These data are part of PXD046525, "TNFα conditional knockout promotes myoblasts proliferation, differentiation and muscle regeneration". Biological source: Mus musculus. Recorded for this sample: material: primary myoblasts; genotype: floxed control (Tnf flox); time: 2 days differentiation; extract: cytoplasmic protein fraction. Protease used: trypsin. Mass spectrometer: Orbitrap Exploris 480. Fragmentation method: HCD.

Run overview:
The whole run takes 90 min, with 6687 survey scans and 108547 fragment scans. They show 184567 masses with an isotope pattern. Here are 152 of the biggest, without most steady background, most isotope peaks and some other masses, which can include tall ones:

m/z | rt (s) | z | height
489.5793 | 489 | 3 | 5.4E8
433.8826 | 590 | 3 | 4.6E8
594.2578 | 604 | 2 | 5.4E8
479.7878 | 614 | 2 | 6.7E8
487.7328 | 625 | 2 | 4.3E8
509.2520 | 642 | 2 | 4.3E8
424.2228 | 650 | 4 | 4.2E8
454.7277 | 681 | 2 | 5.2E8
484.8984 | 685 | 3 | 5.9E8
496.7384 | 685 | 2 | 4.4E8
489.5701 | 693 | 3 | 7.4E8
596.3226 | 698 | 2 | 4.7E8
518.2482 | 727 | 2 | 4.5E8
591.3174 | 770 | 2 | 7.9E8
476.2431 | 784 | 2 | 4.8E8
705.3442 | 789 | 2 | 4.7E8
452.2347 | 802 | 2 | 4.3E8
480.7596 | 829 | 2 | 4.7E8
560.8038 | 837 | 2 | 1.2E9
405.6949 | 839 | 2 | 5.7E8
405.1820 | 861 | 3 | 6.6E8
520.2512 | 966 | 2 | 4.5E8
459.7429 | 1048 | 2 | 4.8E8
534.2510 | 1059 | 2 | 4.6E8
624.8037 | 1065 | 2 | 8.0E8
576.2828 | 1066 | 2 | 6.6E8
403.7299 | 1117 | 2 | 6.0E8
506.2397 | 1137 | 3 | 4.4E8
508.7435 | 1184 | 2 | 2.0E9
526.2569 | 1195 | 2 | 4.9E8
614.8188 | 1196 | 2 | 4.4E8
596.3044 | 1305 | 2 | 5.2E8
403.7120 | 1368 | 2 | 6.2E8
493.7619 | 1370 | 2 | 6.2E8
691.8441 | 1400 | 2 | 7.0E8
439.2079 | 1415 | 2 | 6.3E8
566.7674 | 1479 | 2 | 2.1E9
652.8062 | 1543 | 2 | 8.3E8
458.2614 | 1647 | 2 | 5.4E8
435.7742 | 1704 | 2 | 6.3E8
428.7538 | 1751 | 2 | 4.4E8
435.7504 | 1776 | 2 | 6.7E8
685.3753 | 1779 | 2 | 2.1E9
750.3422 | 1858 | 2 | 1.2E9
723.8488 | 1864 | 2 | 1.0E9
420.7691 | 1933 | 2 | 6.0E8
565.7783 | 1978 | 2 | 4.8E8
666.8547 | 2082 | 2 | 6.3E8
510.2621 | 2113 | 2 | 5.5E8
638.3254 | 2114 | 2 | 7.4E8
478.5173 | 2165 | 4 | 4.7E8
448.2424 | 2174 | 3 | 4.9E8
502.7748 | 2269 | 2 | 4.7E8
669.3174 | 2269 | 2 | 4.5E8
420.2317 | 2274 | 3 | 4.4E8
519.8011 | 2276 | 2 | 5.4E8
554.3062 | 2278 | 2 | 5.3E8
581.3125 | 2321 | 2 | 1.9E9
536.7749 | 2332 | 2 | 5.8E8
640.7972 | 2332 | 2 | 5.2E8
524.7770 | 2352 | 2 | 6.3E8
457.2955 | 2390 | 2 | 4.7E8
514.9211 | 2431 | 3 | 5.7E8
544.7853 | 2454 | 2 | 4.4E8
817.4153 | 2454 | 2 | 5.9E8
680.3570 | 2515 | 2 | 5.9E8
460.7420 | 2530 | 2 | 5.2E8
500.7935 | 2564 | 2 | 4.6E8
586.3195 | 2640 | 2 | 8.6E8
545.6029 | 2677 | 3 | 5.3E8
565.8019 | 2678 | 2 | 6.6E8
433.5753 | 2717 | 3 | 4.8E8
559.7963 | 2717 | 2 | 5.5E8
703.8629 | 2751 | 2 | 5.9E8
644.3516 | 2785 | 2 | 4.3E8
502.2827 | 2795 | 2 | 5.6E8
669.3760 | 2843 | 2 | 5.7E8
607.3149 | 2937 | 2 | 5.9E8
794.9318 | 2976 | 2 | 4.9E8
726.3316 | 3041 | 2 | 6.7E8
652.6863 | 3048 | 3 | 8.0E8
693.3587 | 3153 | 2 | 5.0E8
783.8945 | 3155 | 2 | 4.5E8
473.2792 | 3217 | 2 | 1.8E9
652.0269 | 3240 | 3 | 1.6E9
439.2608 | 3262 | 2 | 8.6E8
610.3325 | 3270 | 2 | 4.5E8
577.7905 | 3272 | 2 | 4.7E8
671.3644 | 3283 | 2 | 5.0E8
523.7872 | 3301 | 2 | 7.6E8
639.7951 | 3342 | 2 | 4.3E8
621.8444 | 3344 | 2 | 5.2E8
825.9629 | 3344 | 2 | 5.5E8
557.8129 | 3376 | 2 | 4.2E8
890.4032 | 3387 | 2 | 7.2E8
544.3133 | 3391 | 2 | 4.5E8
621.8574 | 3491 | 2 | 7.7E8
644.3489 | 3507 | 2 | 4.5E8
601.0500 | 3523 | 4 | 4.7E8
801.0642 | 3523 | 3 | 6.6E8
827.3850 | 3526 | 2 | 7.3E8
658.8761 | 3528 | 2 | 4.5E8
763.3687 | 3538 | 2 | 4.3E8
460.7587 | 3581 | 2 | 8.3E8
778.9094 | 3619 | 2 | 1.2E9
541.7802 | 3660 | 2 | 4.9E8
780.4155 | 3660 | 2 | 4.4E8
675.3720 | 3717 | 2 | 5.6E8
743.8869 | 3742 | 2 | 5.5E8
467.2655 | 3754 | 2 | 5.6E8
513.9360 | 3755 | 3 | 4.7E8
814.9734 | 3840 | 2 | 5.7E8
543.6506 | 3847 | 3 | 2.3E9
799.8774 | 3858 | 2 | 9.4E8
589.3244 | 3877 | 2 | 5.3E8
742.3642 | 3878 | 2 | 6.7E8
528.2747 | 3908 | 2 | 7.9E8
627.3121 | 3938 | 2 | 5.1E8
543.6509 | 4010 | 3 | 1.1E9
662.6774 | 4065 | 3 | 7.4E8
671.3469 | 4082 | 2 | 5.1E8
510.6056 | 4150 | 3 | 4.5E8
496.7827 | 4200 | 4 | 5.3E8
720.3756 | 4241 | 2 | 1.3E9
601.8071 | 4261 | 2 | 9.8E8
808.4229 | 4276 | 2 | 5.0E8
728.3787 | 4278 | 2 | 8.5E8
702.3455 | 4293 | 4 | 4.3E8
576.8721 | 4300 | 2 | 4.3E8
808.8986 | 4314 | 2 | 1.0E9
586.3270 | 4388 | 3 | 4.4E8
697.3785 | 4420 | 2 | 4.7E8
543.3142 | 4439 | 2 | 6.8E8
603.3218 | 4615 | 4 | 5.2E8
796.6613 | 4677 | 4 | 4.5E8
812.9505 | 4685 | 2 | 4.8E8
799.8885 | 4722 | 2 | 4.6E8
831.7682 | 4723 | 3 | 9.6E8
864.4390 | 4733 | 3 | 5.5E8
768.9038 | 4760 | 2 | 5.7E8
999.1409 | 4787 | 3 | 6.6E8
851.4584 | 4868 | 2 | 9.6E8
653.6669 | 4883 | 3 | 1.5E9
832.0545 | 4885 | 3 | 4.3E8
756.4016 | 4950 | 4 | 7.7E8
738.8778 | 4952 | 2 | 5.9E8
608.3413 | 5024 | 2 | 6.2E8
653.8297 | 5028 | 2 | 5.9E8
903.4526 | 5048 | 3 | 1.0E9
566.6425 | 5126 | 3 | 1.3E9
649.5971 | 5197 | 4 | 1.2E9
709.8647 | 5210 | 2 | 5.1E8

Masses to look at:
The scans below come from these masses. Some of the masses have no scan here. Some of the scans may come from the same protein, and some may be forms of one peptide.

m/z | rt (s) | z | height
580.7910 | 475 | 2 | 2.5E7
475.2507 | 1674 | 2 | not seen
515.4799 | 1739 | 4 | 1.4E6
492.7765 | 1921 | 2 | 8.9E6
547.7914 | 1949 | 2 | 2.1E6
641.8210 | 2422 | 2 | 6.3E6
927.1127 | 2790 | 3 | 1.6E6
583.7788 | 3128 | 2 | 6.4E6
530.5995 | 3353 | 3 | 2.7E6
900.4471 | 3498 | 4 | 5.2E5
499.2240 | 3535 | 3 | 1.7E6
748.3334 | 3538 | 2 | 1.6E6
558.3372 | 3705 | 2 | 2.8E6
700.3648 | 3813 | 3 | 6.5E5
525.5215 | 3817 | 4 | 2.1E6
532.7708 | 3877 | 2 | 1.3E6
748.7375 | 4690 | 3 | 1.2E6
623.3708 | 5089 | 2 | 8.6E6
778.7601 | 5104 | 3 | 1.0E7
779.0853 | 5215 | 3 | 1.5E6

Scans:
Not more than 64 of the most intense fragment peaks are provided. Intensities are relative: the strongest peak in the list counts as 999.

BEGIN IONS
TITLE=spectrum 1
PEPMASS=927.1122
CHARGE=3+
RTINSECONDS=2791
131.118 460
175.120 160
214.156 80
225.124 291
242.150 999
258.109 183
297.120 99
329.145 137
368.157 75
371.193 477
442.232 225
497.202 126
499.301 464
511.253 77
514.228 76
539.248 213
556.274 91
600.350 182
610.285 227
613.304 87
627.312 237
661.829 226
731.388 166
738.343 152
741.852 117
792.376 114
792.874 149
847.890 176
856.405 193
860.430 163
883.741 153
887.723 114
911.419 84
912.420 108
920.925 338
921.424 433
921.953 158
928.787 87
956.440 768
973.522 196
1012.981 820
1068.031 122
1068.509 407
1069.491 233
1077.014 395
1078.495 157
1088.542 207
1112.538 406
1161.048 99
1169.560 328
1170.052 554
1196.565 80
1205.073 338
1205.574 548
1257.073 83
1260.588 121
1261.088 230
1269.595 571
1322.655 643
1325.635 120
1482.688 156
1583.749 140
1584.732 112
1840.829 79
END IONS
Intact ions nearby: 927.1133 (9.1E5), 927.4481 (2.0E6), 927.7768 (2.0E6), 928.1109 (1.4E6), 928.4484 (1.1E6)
Annotation: 175.12 is y1 +R | 499.30 is y4 +PVQ | 600.35 is y5 +T | 731.39 is y6 +M | 860.43 is y7 +E | 973.52 is y8 +L | 1088.54 is y9 +D | 613.30 is y10^2 +H | 1322.66 is y11 +P | 661.83 is y11^2 | 1482.69 is y12 +C(cam) | 741.85 is y12^2 | 1583.75 is y13 +T | 792.38 is y13^2 | 856.41 is y14^2 +Q | 1840.83 is y15 +E | 920.93 is y15^2 | 956.44 is y16^2 +A | 1012.98 is y17^2 +L | 1077.01 is y18^2 +Q | 1112.54 is y19^2 +A | 1169.56 is y20^2 +N | 1205.07 is y21^2 +A | 1269.60 is y22^2 +E | 242.15 is b2 +LQ | 371.19 is b3 +E | 442.23 is b4 +A | 556.27 is b5 +N | 627.31 is b6 +A | 847.89 is y14-NH3^2 | 912.42 is y15-NH3^2 | 1068.51 is y18-NH3^2 | 1161.05 is y20-NH3^2 | 1196.57 is y21-NH3^2 | 1260.59 is y22-H2O^2 | 1261.09 is y22-NH3^2 | 225.12 is b2-NH3 | 539.25 is b5-NH3 | 610.29 is b6-NH3 | 738.34 is b7-NH3 | 214.16 is a2 | 921.42 is precursor-NH3^3 | 258.11 is QE internal | 329.15 is QEA internal | 792.87 is y13^2 isotope | 1170.05 is y20^2 isotope | 1205.57 is y21^2 isotope
Proposed sequence: LQEANAQLAEQTC(cam)PHDLEMTPVQR
Confidence: 99%

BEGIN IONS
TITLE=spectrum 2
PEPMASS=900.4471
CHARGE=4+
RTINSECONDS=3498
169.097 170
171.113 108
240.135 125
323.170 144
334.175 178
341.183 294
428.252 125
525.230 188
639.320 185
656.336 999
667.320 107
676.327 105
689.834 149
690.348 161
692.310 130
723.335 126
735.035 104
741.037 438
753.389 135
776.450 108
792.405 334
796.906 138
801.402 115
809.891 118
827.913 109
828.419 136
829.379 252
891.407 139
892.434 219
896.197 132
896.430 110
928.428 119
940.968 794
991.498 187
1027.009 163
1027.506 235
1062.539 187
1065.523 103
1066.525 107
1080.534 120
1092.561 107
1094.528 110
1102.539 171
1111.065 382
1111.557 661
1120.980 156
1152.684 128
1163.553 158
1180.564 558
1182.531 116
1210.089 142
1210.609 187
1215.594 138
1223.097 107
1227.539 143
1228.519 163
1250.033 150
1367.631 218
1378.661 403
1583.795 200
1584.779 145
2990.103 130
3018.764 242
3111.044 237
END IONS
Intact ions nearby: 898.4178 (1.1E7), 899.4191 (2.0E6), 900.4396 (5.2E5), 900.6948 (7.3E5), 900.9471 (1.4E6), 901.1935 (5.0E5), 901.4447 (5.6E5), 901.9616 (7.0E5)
Annotation: 692.31 is y6 | 829.38 is y7 +H | 928.43 is y8 +V | 1027.51 is y9 +V | 1215.59 is y11 +ST | 1583.80 is y15 | 792.41 is y15^2 | 827.91 is y16^2 +A | 892.43 is y17^2 +E | 940.97 is y18^2 +P | 991.50 is y19^2 +T | 1027.01 is y20^2 +A | 1062.54 is y21^2 +A | 1111.07 is y22^2 +P | 741.04 is y22^3 | 1210.09 is y24^2 +PT | 656.34 is b6 | 753.39 is b7 +P | 1065.52 is b10 +PSQ | 1180.56 is b11 +D | 639.32 is b12^2 +P | 1378.66 is b13 +T | 689.83 is b13^2 | 1102.54 is y22-NH3^2 | 1163.55 is b11-NH3 | 896.20 is precursor-NH3^4 | 169.10 is PA internal | 240.14 is PAA internal | 341.18 is TPAA internal | 525.23 is PPSQD internal | 828.42 is y16^2 isotope | 1066.53 is b10 isotope | 1111.56 is y22^2 isotope
Proposed sequence: RSPLSDPPSQDPTPAATPEAPSAISTVVHATDEEK
Confidence: 99%

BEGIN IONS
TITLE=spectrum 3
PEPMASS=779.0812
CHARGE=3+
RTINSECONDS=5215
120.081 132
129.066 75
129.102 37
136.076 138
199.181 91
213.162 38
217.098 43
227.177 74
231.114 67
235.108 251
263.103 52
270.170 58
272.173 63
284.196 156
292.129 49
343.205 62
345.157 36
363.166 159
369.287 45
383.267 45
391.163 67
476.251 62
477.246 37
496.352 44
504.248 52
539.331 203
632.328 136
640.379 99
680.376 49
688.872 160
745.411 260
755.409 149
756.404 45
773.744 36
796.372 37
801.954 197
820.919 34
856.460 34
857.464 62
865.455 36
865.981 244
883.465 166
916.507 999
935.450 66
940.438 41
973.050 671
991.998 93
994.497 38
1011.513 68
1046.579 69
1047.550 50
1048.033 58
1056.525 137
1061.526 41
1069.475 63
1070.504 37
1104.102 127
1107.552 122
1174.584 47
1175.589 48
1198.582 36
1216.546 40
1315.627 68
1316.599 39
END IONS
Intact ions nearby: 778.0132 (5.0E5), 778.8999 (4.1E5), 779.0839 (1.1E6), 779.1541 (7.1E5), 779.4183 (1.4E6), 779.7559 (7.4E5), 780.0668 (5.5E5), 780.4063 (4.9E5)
Annotation: 680.38 is y6 | 477.25 is y9^2 +ASD | 1107.55 is y11 +PG | 632.33 is y12^2 +R | 688.87 is y13^2 +L | 745.41 is y14^2 +L | 801.95 is y15^2 +I | 865.98 is y16^2 +Q | 916.51 is y17^2 +T | 973.05 is y18^2 +I | 1046.58 is y19^2 +F | 1104.10 is y20^2 +N(deam) | 129.07 is b2 +GA | 391.16 is b4 +N(deam)F | 504.25 is b5 +I | 935.45 is y9-H2O | 857.46 is y16-NH3^2 | 363.17 is a4 | 476.25 is a5 | 199.18 is IL-CO internal | 217.10 is SF-H2O internal | 227.18 is IL internal | 235.11 is SF internal | 263.10 is N(deam)F internal | 292.13 is GSF internal | 120.08 is imm(F)
Proposed sequence: GAN(deam)FITQILLRPGASDLTGSFR
Confidence: 90%

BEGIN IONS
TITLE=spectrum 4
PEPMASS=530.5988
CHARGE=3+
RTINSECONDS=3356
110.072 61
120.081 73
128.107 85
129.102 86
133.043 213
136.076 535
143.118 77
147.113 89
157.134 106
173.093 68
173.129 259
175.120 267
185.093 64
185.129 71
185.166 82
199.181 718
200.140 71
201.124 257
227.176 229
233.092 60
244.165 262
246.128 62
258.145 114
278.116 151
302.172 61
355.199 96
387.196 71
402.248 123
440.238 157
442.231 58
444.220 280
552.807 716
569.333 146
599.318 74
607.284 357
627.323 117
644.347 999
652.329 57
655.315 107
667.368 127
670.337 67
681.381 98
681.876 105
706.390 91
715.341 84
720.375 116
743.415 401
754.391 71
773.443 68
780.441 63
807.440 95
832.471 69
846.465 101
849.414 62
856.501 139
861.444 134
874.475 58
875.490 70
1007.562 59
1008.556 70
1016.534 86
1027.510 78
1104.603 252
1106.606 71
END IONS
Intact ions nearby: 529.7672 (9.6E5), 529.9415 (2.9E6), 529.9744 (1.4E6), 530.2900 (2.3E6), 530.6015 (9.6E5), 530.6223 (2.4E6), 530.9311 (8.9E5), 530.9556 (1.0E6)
Annotation: 175.12 is y1 +R | 387.20 is y3 +PD | 444.22 is y4 +G | 607.28 is y5 +Y | 720.38 is y6 +I | 849.41 is y7 +E | 670.34 is b6 | 652.33 is b6-H2O | 201.12 is a2 | 442.23 is AEQL internal | 136.08 is imm(Y)
Proposed sequence: EVAEQLAEIYGPDR
Confidence: 99%
Probably mixed in: LISGLPSLTHPVEPK, charge 3, m/z 529.98; its peaks: 147.11 is y1 | 227.18 is b2 | 244.17 is y2 | 569.33 is y5 | 706.39 is y6 | 807.44 is y7 | 1104.60 is y10

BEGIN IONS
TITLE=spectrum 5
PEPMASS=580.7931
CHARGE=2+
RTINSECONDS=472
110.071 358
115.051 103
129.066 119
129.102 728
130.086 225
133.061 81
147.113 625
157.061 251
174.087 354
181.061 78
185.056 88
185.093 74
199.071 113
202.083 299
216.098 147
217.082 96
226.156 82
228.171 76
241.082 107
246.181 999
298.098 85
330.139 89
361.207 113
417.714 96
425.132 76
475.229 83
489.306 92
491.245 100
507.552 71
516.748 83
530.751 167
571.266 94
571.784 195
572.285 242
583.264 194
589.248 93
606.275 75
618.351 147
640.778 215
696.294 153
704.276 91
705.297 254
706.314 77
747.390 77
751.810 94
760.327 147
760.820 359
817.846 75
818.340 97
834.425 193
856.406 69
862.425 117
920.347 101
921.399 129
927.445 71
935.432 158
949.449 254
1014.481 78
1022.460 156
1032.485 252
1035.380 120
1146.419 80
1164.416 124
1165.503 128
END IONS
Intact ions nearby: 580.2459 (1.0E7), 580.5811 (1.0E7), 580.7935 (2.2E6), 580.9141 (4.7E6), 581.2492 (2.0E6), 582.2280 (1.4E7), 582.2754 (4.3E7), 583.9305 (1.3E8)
Annotation: 147.11 is y1 +K | 491.25 is y5 | 606.28 is y6 +N(deam) | 935.43 is y9 +SEL | 1032.49 is y10 +P | 516.75 is y10^2 | 226.16 is b2 +KP | 856.41 is b8 | 927.45 is b9 +A | 1014.48 is b10 +S | 129.10 is y1-H2O | 130.09 is y1-NH3 | 589.25 is y6-NH3 | 571.78 is precursor-H2O^2 | 572.29 is precursor-NH3^2
Proposed sequence: KPSELN(deam)GEASK
Confidence: 95%

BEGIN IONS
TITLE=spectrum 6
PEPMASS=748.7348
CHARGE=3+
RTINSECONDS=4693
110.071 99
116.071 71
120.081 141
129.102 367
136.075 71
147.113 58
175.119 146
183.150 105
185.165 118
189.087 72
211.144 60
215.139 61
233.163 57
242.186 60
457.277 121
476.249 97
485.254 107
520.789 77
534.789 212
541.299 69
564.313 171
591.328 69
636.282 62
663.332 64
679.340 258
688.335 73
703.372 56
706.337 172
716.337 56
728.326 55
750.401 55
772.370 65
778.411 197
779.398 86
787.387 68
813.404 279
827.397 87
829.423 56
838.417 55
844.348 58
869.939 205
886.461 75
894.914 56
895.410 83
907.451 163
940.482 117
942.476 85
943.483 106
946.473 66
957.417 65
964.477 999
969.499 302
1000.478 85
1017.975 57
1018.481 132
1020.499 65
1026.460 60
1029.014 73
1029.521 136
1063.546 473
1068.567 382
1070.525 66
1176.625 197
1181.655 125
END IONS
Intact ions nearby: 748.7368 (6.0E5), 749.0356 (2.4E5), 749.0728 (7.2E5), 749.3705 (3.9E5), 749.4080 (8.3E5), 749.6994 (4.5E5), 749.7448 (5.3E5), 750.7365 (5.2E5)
Annotation: 175.12 is y1 +R | 564.31 is y4 +FLE | 679.34 is y5 +D | 778.41 is y6 +V | 907.45 is y7 +E | 964.48 is y8 +G | 1063.55 is y9 +V | 1176.63 is y10 +L | 242.19 is b2 +KI | 969.50 is b10 | 485.25 is b10^2 | 1068.57 is b11 +V | 534.79 is b11^2 | 1181.66 is b12 +L | 591.33 is b12^2 | 946.47 is y8-H2O | 476.25 is b10-H2O^2 | 183.15 is IP-CO internal | 211.14 is IP internal | 120.08 is imm(F)
Proposed sequence: KIPTGAEASNVLVGEVDFLER
Confidence: 99%

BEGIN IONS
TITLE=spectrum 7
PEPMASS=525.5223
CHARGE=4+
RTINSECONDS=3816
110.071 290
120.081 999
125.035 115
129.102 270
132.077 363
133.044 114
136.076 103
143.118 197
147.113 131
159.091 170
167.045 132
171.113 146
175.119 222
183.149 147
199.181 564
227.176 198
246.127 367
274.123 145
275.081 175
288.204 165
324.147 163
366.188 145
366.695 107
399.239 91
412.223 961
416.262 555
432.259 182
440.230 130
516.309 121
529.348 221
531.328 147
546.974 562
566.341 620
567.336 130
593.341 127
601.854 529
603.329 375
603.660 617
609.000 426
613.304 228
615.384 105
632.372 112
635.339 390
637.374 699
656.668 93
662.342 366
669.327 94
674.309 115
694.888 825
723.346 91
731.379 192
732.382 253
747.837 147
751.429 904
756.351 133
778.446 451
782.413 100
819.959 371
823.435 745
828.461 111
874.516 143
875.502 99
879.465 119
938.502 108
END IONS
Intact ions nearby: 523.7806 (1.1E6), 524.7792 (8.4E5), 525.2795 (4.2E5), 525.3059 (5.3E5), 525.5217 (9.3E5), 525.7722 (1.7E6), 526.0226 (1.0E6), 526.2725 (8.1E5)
Annotation: 175.12 is y1 +R | 288.20 is y2 +L | 416.26 is y3 +Q | 529.35 is y4 +L | 874.52 is y7 +PTF | 566.34 is y9^2 +TR | 601.85 is y10^2 +A | 637.37 is y11^2 +A | 694.89 is y12^2 +D | 751.43 is y13^2 +L | 819.96 is y14^2 +H | 546.97 is y14^3 | 609.00 is y15^3 +W | 662.34 is y16^3 +C(cam) | 275.08 is b2 +NC(cam) | 399.24 is y3-NH3 | 593.34 is y10-NH3^2 | 324.15 is WH internal | 110.07 is imm(H) | 120.08 is imm(F) | 133.04 is imm(C(cam)) | 159.09 is imm(W)
Proposed sequence: NC(cam)WHLDAATRPTFLQLR
Confidence: 99%

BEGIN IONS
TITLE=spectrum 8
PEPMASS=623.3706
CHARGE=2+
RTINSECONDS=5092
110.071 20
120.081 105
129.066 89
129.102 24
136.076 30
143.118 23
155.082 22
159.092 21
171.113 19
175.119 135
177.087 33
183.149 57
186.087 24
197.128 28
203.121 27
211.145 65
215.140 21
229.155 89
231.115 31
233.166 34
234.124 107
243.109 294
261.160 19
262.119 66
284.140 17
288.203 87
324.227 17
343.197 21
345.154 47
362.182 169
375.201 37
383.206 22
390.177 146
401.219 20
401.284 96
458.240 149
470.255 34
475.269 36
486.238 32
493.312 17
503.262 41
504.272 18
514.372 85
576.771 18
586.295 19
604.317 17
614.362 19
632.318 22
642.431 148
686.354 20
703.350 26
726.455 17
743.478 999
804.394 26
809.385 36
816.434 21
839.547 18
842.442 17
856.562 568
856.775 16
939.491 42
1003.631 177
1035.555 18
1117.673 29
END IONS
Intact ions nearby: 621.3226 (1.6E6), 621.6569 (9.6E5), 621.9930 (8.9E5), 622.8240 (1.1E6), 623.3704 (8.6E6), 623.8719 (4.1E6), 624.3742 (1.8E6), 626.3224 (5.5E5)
Annotation: 175.12 is y1 +R | 288.20 is y2 +L | 401.28 is y3 +L | 514.37 is y4 +I | 642.43 is y5 +Q | 743.48 is y6 +T | 856.56 is y7 +I | 1003.63 is y8 +F | 1117.67 is y9 +N | 129.07 is b2 +GA | 243.11 is b3 +N | 390.18 is b4 +F | 503.26 is b5 +I | 726.46 is y6-NH3 | 493.31 is y8-H2O^2 | 486.24 is b5-NH3 | 586.30 is b6-H2O | 362.18 is a4 | 475.27 is a5 | 614.36 is precursor-H2O^2 | 186.09 is AN internal | 197.13 is IT-H2O internal | 215.14 is IT internal | 233.17 is FI-CO internal | 234.12 is NF-CO internal | 261.16 is FI internal | 262.12 is NF internal | 343.20 is ITQ internal | 375.20 is NFI internal | 120.08 is imm(F)
Proposed sequence: GANFITQILLR
Confidence: 99%

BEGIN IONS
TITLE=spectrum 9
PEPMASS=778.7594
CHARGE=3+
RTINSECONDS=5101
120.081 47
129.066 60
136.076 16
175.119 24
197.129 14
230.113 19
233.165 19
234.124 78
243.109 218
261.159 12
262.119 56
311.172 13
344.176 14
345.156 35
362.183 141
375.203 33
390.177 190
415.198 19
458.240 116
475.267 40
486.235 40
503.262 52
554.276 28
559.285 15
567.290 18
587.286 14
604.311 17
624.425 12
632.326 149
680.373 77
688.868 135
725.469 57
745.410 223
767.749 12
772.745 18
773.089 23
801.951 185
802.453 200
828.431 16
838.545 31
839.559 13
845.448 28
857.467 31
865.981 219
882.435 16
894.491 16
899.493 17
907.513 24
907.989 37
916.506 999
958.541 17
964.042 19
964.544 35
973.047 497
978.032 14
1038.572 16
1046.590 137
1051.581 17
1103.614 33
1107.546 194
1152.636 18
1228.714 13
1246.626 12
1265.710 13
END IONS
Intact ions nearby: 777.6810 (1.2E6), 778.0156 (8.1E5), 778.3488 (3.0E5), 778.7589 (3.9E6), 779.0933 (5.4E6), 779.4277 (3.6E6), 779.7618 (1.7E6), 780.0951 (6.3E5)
Compared with scan 3, this peptide measures about 0.97 Da lighter. Recurring here: that scan's y12^2, y13^2, y14^2, y15^2, y16^2, y17^2, y18^2 and y19^2.
Annotation: 175.12 is y1 +R | 567.29 is y5 | 680.37 is y6 +L | 882.44 is y8 +SD | 1107.55 is y11 +PGA | 554.28 is y11^2 | 632.33 is y12^2 +R | 688.87 is y13^2 +L | 745.41 is y14^2 +L | 801.95 is y15^2 +I | 865.98 is y16^2 +Q | 916.51 is y17^2 +T | 973.05 is y18^2 +I | 1046.59 is y19^2 +F | 129.07 is b2 +GA | 243.11 is b3 +N | 390.18 is b4 +F | 503.26 is b5 +I | 604.31 is b6 +T | 845.45 is b8 +QI | 958.54 is b9 +L | 1246.63 is y12-NH3 | 857.47 is y16-NH3^2 | 907.99 is y17-NH3^2 | 964.04 is y18-H2O^2 | 486.24 is b5-NH3 | 587.29 is b6-NH3 | 828.43 is b8-NH3 | 362.18 is a4 | 475.27 is a5 | 773.09 is precursor-NH3^3 | 230.11 is TQ internal | 233.17 is FI-CO internal | 234.12 is NF-CO internal | 261.16 is FI internal | 262.12 is NF internal | 375.20 is NFI internal | 120.08 is imm(F) | 802.45 is y15^2 isotope | 964.54 is y18-H2O^2 isotope
Proposed sequence: GANFITQILLRPGASDLTGSFR
Confidence: 99%

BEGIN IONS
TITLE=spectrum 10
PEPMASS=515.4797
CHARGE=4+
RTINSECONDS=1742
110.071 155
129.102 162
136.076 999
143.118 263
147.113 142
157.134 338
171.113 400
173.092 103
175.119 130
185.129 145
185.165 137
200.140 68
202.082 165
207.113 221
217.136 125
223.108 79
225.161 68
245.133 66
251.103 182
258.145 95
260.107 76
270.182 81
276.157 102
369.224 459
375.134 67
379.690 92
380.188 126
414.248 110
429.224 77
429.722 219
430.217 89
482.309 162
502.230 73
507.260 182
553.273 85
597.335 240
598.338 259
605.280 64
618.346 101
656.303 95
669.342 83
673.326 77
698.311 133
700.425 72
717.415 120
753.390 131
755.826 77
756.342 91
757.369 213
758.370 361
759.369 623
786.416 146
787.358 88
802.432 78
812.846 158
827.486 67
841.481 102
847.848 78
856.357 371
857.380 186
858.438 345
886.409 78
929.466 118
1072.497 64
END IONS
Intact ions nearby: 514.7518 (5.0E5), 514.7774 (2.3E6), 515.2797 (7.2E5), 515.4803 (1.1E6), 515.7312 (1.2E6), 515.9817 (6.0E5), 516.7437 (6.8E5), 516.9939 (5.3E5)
Annotation: 147.11 is y1 +K | 276.16 is y2 +E | 656.30 is y5 +HQD | 886.41 is y7 +MV | 1072.50 is y8 +W | 605.28 is y9^2 +H | 698.31 is y11^2 +GE | 755.83 is y12^2 +D | 812.85 is y13^2 +N | 856.36 is y14^2 +S | 185.13 is b2 +LA | 129.10 is y1-H2O | 258.15 is y2-H2O | 847.85 is y14-NH3^2 | 157.13 is a2 | 110.07 is imm(H) | 136.08 is imm(Y)
Proposed sequence: LAYSNDGEHWMVHQDEK
Confidence: 99%

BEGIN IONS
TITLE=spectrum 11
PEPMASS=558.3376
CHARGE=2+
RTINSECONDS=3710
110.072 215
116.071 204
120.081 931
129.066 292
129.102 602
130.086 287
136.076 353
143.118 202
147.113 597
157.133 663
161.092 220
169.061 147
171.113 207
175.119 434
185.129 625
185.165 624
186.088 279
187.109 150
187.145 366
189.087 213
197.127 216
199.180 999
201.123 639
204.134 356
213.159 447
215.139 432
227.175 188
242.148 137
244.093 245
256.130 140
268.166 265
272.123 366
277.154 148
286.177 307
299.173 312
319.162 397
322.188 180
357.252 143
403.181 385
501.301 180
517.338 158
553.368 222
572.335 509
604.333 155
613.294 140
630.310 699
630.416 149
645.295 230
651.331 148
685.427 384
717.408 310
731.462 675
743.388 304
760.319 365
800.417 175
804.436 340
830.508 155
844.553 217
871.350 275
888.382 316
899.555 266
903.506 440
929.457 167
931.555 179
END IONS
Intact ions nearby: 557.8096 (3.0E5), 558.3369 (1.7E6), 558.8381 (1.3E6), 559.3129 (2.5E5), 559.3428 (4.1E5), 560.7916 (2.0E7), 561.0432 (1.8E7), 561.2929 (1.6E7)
Annotation: 147.11 is y1 +K | 517.34 is y5 | 630.42 is y6 +I | 731.46 is y7 +T | 844.55 is y8 +L | 272.12 is b3 +GDV | 129.10 is y1-H2O | 130.09 is y1-NH3
Proposed sequence: GDVLTIVAVTK
Confidence: 85%
Other candidates: none of these (confidence 15%)

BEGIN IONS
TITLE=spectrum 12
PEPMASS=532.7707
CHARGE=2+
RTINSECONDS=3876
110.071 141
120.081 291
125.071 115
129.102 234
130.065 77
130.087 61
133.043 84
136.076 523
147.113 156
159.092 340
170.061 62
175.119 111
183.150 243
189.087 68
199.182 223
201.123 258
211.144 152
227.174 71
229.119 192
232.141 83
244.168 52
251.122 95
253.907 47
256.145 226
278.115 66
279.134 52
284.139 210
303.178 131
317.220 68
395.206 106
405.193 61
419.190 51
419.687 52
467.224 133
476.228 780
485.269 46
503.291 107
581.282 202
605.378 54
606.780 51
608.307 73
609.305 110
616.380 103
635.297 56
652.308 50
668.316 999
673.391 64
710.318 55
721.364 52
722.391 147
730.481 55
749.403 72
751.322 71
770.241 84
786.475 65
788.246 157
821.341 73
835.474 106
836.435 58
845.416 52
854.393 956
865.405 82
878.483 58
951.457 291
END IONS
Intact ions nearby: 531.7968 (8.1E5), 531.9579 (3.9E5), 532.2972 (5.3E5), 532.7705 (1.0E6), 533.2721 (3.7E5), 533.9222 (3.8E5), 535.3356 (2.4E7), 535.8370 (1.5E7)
Annotation: 175.12 is y1 +R | 232.14 is y2 +G | 395.21 is y3 +Y | 581.28 is y4 +W | 668.32 is y5 +S | 854.39 is y6 +W | 951.46 is y7 +P | 476.23 is y7^2 | 211.14 is b2 +LP | 419.19 is y6-NH3^2 | 467.22 is y7-H2O^2 | 183.15 is a2 | 256.15 is PW-CO internal | 284.14 is PW internal | 136.08 is imm(Y) | 159.09 is imm(W)
Proposed sequence: LPWSWYGR
Confidence: 99%

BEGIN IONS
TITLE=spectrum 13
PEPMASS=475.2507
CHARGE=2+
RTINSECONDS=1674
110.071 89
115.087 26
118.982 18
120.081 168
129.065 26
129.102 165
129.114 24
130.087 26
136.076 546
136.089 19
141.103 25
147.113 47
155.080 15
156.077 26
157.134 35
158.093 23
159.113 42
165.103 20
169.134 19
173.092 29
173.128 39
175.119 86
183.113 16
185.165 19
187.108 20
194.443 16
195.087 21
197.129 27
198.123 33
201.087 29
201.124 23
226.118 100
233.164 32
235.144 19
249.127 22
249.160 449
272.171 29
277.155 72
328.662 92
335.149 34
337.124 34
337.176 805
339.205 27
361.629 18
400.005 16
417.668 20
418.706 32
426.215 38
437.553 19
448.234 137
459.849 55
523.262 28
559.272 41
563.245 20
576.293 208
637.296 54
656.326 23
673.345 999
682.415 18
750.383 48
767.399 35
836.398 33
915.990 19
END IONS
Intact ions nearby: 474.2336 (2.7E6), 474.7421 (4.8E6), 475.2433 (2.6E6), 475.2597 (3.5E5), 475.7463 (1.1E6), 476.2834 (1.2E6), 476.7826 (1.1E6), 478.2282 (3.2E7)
Annotation: 175.12 is y1 +R | 335.15 is y2 +C(cam) | 448.23 is y3 +I | 576.29 is y4 +Q | 673.35 is y5 +P | 337.18 is y5^2 | 418.71 is y6^2 +Y | 277.16 is b2 +LY | 158.09 is y1-NH3 | 328.66 is y5-NH3^2 | 249.16 is a2 | 198.12 is PQ-CO internal | 226.12 is PQ internal | 339.21 is PQI internal | 129.11 is imm(R) | 136.08 is imm(Y)
Proposed sequence: LYPQIC(cam)R
Confidence: 99%

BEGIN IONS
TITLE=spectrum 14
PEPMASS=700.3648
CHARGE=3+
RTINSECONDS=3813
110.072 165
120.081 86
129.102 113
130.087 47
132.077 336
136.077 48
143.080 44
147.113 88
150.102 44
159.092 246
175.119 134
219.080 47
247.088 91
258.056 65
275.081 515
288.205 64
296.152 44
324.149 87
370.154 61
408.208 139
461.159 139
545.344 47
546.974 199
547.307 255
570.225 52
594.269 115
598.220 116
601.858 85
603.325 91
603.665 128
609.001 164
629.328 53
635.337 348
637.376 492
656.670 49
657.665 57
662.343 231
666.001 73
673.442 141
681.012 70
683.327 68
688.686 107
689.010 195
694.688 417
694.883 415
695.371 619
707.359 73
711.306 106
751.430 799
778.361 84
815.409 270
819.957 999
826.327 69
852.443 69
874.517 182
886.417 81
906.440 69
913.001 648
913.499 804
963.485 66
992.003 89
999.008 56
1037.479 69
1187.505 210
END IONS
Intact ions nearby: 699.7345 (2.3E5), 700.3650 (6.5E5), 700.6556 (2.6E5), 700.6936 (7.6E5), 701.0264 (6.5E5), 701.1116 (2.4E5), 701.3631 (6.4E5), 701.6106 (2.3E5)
Same neutral mass as scan 7, at another charge and at about the same time. Recurring here: scan 7's y10^2, y11^2, y12^2, y13^2, y14^2, y14^3, y15^3 and y16^3.
Annotation: 175.12 is y1 +R | 288.21 is y2 +L | 874.52 is y7 | 601.86 is y10^2 +ATR | 637.38 is y11^2 +A | 694.88 is y12^2 +D | 751.43 is y13^2 +L | 819.96 is y14^2 +H | 546.97 is y14^3 | 913.00 is y15^2 +W | 609.00 is y15^3 | 662.34 is y16^3 +C(cam) | 275.08 is b2 +NC(cam) | 461.16 is b3 +W | 598.22 is b4 +H | 711.31 is b5 +L | 826.33 is b6 +D | 906.44 is b15^2 | 258.06 is b2-NH3 | 247.09 is a2 | 570.23 is a4 | 694.69 is precursor-NH3^3 | 143.08 is AA internal | 296.15 is WH-CO internal | 324.15 is WH internal | 110.07 is imm(H) | 120.08 is imm(F) | 159.09 is imm(W) | 547.31 is y14^3 isotope | 913.50 is y15^2 isotope
Proposed sequence: NC(cam)WHLDAATRPTFLQLR
Confidence: 90%

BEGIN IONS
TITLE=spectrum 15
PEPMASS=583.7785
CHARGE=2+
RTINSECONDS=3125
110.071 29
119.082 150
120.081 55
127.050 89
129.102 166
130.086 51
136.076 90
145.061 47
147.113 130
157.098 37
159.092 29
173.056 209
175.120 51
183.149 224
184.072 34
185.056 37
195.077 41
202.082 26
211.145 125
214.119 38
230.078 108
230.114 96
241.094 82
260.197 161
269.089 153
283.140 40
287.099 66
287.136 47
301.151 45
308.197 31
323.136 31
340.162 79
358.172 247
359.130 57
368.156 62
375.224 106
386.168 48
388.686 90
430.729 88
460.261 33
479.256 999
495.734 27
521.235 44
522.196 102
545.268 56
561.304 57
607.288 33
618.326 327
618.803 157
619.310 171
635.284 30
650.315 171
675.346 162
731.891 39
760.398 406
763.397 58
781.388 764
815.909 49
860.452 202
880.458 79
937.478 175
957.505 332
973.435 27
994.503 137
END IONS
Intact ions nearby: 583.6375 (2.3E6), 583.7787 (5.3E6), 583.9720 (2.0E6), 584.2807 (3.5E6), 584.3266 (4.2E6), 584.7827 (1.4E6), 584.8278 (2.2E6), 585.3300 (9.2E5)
Annotation: 147.11 is y1 +K | 260.20 is y2 +L | 375.22 is y3 +D | 561.30 is y4 +W | 618.33 is y5 +G | 781.39 is y6 +Y | 880.46 is y7 +V | 937.48 is y8 +G | 994.50 is y9 +G | 173.06 is b2 +GN(deam) | 230.08 is b3 +G | 287.10 is b4 +G | 386.17 is b5 +V | 129.10 is y1-H2O | 130.09 is y1-NH3 | 301.15 is y5-NH3^2 | 269.09 is b4-H2O | 368.16 is b5-H2O | 145.06 is a2 | 202.08 is a3 | 358.17 is a5 | 214.12 is GGV internal | 522.20 is YGWD internal | 136.08 is imm(Y) | 159.09 is imm(W)
Proposed sequence: GN(deam)GGVYGWDLK
Confidence: 98%

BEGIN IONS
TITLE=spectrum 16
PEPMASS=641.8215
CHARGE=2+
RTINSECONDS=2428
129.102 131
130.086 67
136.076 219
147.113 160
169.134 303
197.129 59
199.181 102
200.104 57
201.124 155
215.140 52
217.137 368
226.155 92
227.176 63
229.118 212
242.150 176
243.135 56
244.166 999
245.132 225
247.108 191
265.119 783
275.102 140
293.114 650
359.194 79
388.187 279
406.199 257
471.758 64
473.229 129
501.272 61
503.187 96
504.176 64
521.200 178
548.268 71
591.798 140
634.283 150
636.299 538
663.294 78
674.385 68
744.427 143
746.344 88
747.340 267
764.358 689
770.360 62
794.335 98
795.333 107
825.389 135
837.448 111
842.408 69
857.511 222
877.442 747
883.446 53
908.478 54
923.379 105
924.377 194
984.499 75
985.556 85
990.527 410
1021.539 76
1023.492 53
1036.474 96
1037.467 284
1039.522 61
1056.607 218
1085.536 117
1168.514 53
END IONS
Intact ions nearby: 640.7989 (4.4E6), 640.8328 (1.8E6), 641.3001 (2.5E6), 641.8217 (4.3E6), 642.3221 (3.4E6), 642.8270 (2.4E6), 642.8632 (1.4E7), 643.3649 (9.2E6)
Annotation: 147.11 is y1 +K | 244.17 is y2 +P | 359.19 is y3 +D | 636.30 is y5 +YN | 764.36 is y6 +Q | 877.44 is y7 +L | 990.53 is y8 +L | 293.11 is b2 +EY | 406.20 is b3 +L | 129.10 is y1-H2O | 130.09 is y1-NH3 | 226.16 is y2-H2O | 746.34 is y6-H2O | 275.10 is b2-H2O | 388.19 is b3-H2O | 501.27 is b4-H2O | 265.12 is a2 | 199.18 is LL-CO internal | 227.18 is LL internal | 242.15 is LQ internal | 521.20 is QYND internal | 136.08 is imm(Y)
Proposed sequence: EYLLQYNDPK
Confidence: 99%
Probably mixed in: LMIEMDGTENK, charge 2, m/z 640.80; its peaks: 245.13 is b2 | 548.27 is y5 | 663.29 is y6 | 794.34 is y7 | 923.38 is y8

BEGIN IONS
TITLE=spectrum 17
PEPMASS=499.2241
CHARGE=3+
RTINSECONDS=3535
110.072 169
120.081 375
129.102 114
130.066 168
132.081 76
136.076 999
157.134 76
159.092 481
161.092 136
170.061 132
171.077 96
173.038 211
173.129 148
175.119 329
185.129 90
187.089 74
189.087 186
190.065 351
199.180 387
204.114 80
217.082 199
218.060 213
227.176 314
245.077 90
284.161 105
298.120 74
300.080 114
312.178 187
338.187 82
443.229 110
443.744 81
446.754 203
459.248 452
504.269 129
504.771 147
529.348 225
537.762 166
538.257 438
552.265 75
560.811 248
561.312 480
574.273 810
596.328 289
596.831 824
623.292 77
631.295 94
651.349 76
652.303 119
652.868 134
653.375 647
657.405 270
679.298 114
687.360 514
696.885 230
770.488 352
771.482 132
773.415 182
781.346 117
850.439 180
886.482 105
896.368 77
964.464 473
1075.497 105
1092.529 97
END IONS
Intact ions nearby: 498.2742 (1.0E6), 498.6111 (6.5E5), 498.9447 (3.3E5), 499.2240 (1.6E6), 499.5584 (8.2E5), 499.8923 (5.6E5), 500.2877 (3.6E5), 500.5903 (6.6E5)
Annotation: 175.12 is y1 +R | 312.18 is y2 +H | 459.25 is y3 +F | 574.27 is y4 +D | 687.36 is y5 +L | 964.46 is y7 +NY | 1092.53 is y8 +Q | 218.06 is b2 +NC | 1075.50 is y8-NH3 | 537.76 is y8-H2O^2 | 538.26 is y8-NH3^2 | 631.30 is y9-NH3^2 | 190.07 is a2 | 110.07 is imm(H) | 120.08 is imm(F) | 136.08 is imm(Y) | 159.09 is imm(W)
Proposed sequence: NCWQNYLDFHR
Confidence: 99%

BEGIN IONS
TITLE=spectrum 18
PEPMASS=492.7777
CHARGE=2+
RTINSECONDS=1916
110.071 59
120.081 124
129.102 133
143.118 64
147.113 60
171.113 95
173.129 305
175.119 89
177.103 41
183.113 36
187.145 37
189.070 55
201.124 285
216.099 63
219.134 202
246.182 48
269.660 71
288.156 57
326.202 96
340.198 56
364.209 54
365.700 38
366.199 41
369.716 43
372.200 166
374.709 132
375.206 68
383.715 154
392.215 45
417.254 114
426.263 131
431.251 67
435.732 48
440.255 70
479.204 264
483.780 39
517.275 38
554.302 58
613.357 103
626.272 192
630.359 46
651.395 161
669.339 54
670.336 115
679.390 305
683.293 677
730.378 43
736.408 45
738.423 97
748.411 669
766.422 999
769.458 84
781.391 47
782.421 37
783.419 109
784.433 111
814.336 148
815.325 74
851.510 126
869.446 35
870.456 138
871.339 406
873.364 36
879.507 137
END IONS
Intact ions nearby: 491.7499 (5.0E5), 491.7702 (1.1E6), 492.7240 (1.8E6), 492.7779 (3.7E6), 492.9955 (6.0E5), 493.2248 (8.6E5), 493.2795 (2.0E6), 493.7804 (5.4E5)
Annotation: no assignments
Proposed sequence: unidentified

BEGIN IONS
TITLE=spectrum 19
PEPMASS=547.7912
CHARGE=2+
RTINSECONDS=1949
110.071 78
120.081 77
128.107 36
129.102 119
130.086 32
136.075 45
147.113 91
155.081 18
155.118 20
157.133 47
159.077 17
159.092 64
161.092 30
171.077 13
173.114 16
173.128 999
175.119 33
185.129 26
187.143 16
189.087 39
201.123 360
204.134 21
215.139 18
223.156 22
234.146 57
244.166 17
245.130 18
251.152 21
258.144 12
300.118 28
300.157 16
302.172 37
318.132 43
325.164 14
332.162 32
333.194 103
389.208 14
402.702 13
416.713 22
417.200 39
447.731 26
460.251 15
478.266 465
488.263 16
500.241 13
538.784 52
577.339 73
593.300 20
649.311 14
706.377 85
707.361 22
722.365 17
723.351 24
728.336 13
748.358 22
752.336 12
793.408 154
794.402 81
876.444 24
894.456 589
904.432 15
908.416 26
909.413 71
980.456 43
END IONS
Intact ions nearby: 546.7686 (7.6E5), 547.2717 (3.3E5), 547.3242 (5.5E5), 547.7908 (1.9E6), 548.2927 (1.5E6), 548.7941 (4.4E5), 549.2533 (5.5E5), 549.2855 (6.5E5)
Annotation: no assignments
Proposed sequence: not identified

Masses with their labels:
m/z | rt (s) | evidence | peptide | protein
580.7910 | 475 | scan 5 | KPSELN(deam)GEASK | Cd44
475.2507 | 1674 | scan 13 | LYPQIC(cam)R | Edil3
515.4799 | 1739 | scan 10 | LAYSNDGEHWMVHQDEK | Edil3
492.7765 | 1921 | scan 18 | unassigned | -
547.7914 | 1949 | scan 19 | unassigned | -
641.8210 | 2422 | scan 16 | EYLLQYNDPK | Ndufb4
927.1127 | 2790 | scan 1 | LQEANAQLAEQTC(cam)PHDLEMTPVQR | Llgl1
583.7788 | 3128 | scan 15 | GN(deam)GGVYGWDLK | Dpm1
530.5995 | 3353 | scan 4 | EVAEQLAEIYGPDR | Dpm1
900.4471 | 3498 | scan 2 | RSPLSDPPSQDPTPAATPEAPSAISTVVHATDEEK | Tacc2
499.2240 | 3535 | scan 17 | NCWQNYLDFHR | Cox6b1
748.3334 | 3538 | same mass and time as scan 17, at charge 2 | NCWQNYLDFHR | Cox6b1
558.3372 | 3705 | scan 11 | GDVLTIVAVTK | Csk
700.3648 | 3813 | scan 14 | NC(cam)WHLDAATRPTFLQLR | Csk
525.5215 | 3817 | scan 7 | NC(cam)WHLDAATRPTFLQLR | Csk
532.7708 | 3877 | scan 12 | LPWSWYGR | Edil3
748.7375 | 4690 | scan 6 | KIPTGAEASNVLVGEVDFLER | Slc4a7
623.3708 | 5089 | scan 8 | GANFITQILLR | Dpm1
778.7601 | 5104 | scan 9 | GANFITQILLRPGASDLTGSFR | Dpm1
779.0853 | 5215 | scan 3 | GAN(deam)FITQILLRPGASDLTGSFR | Dpm1

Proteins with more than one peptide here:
- Scans 3, 4, 8, 9 and 15: 4 peptides of Dolichol-phosphate mannosyltransferase subunit 1 (Dpm1, O70152). These scans cover residues 73-86, 150-160 and 167-188 of its 260 residues.
- Scans 7, 11 and 14: 2 peptides of Tyrosine-protein kinase CSK (Csk, P41241). These scans cover residues 33-43 and 421-437 of its 450 residues.
- Scans 10, 12 and 13: 3 peptides of EGF-like repeat and discoidin I-like domain-containing protein 3 (Edil3, O35474). These scans cover residues 296-302, 410-426 and 459-466 of its 480 residues.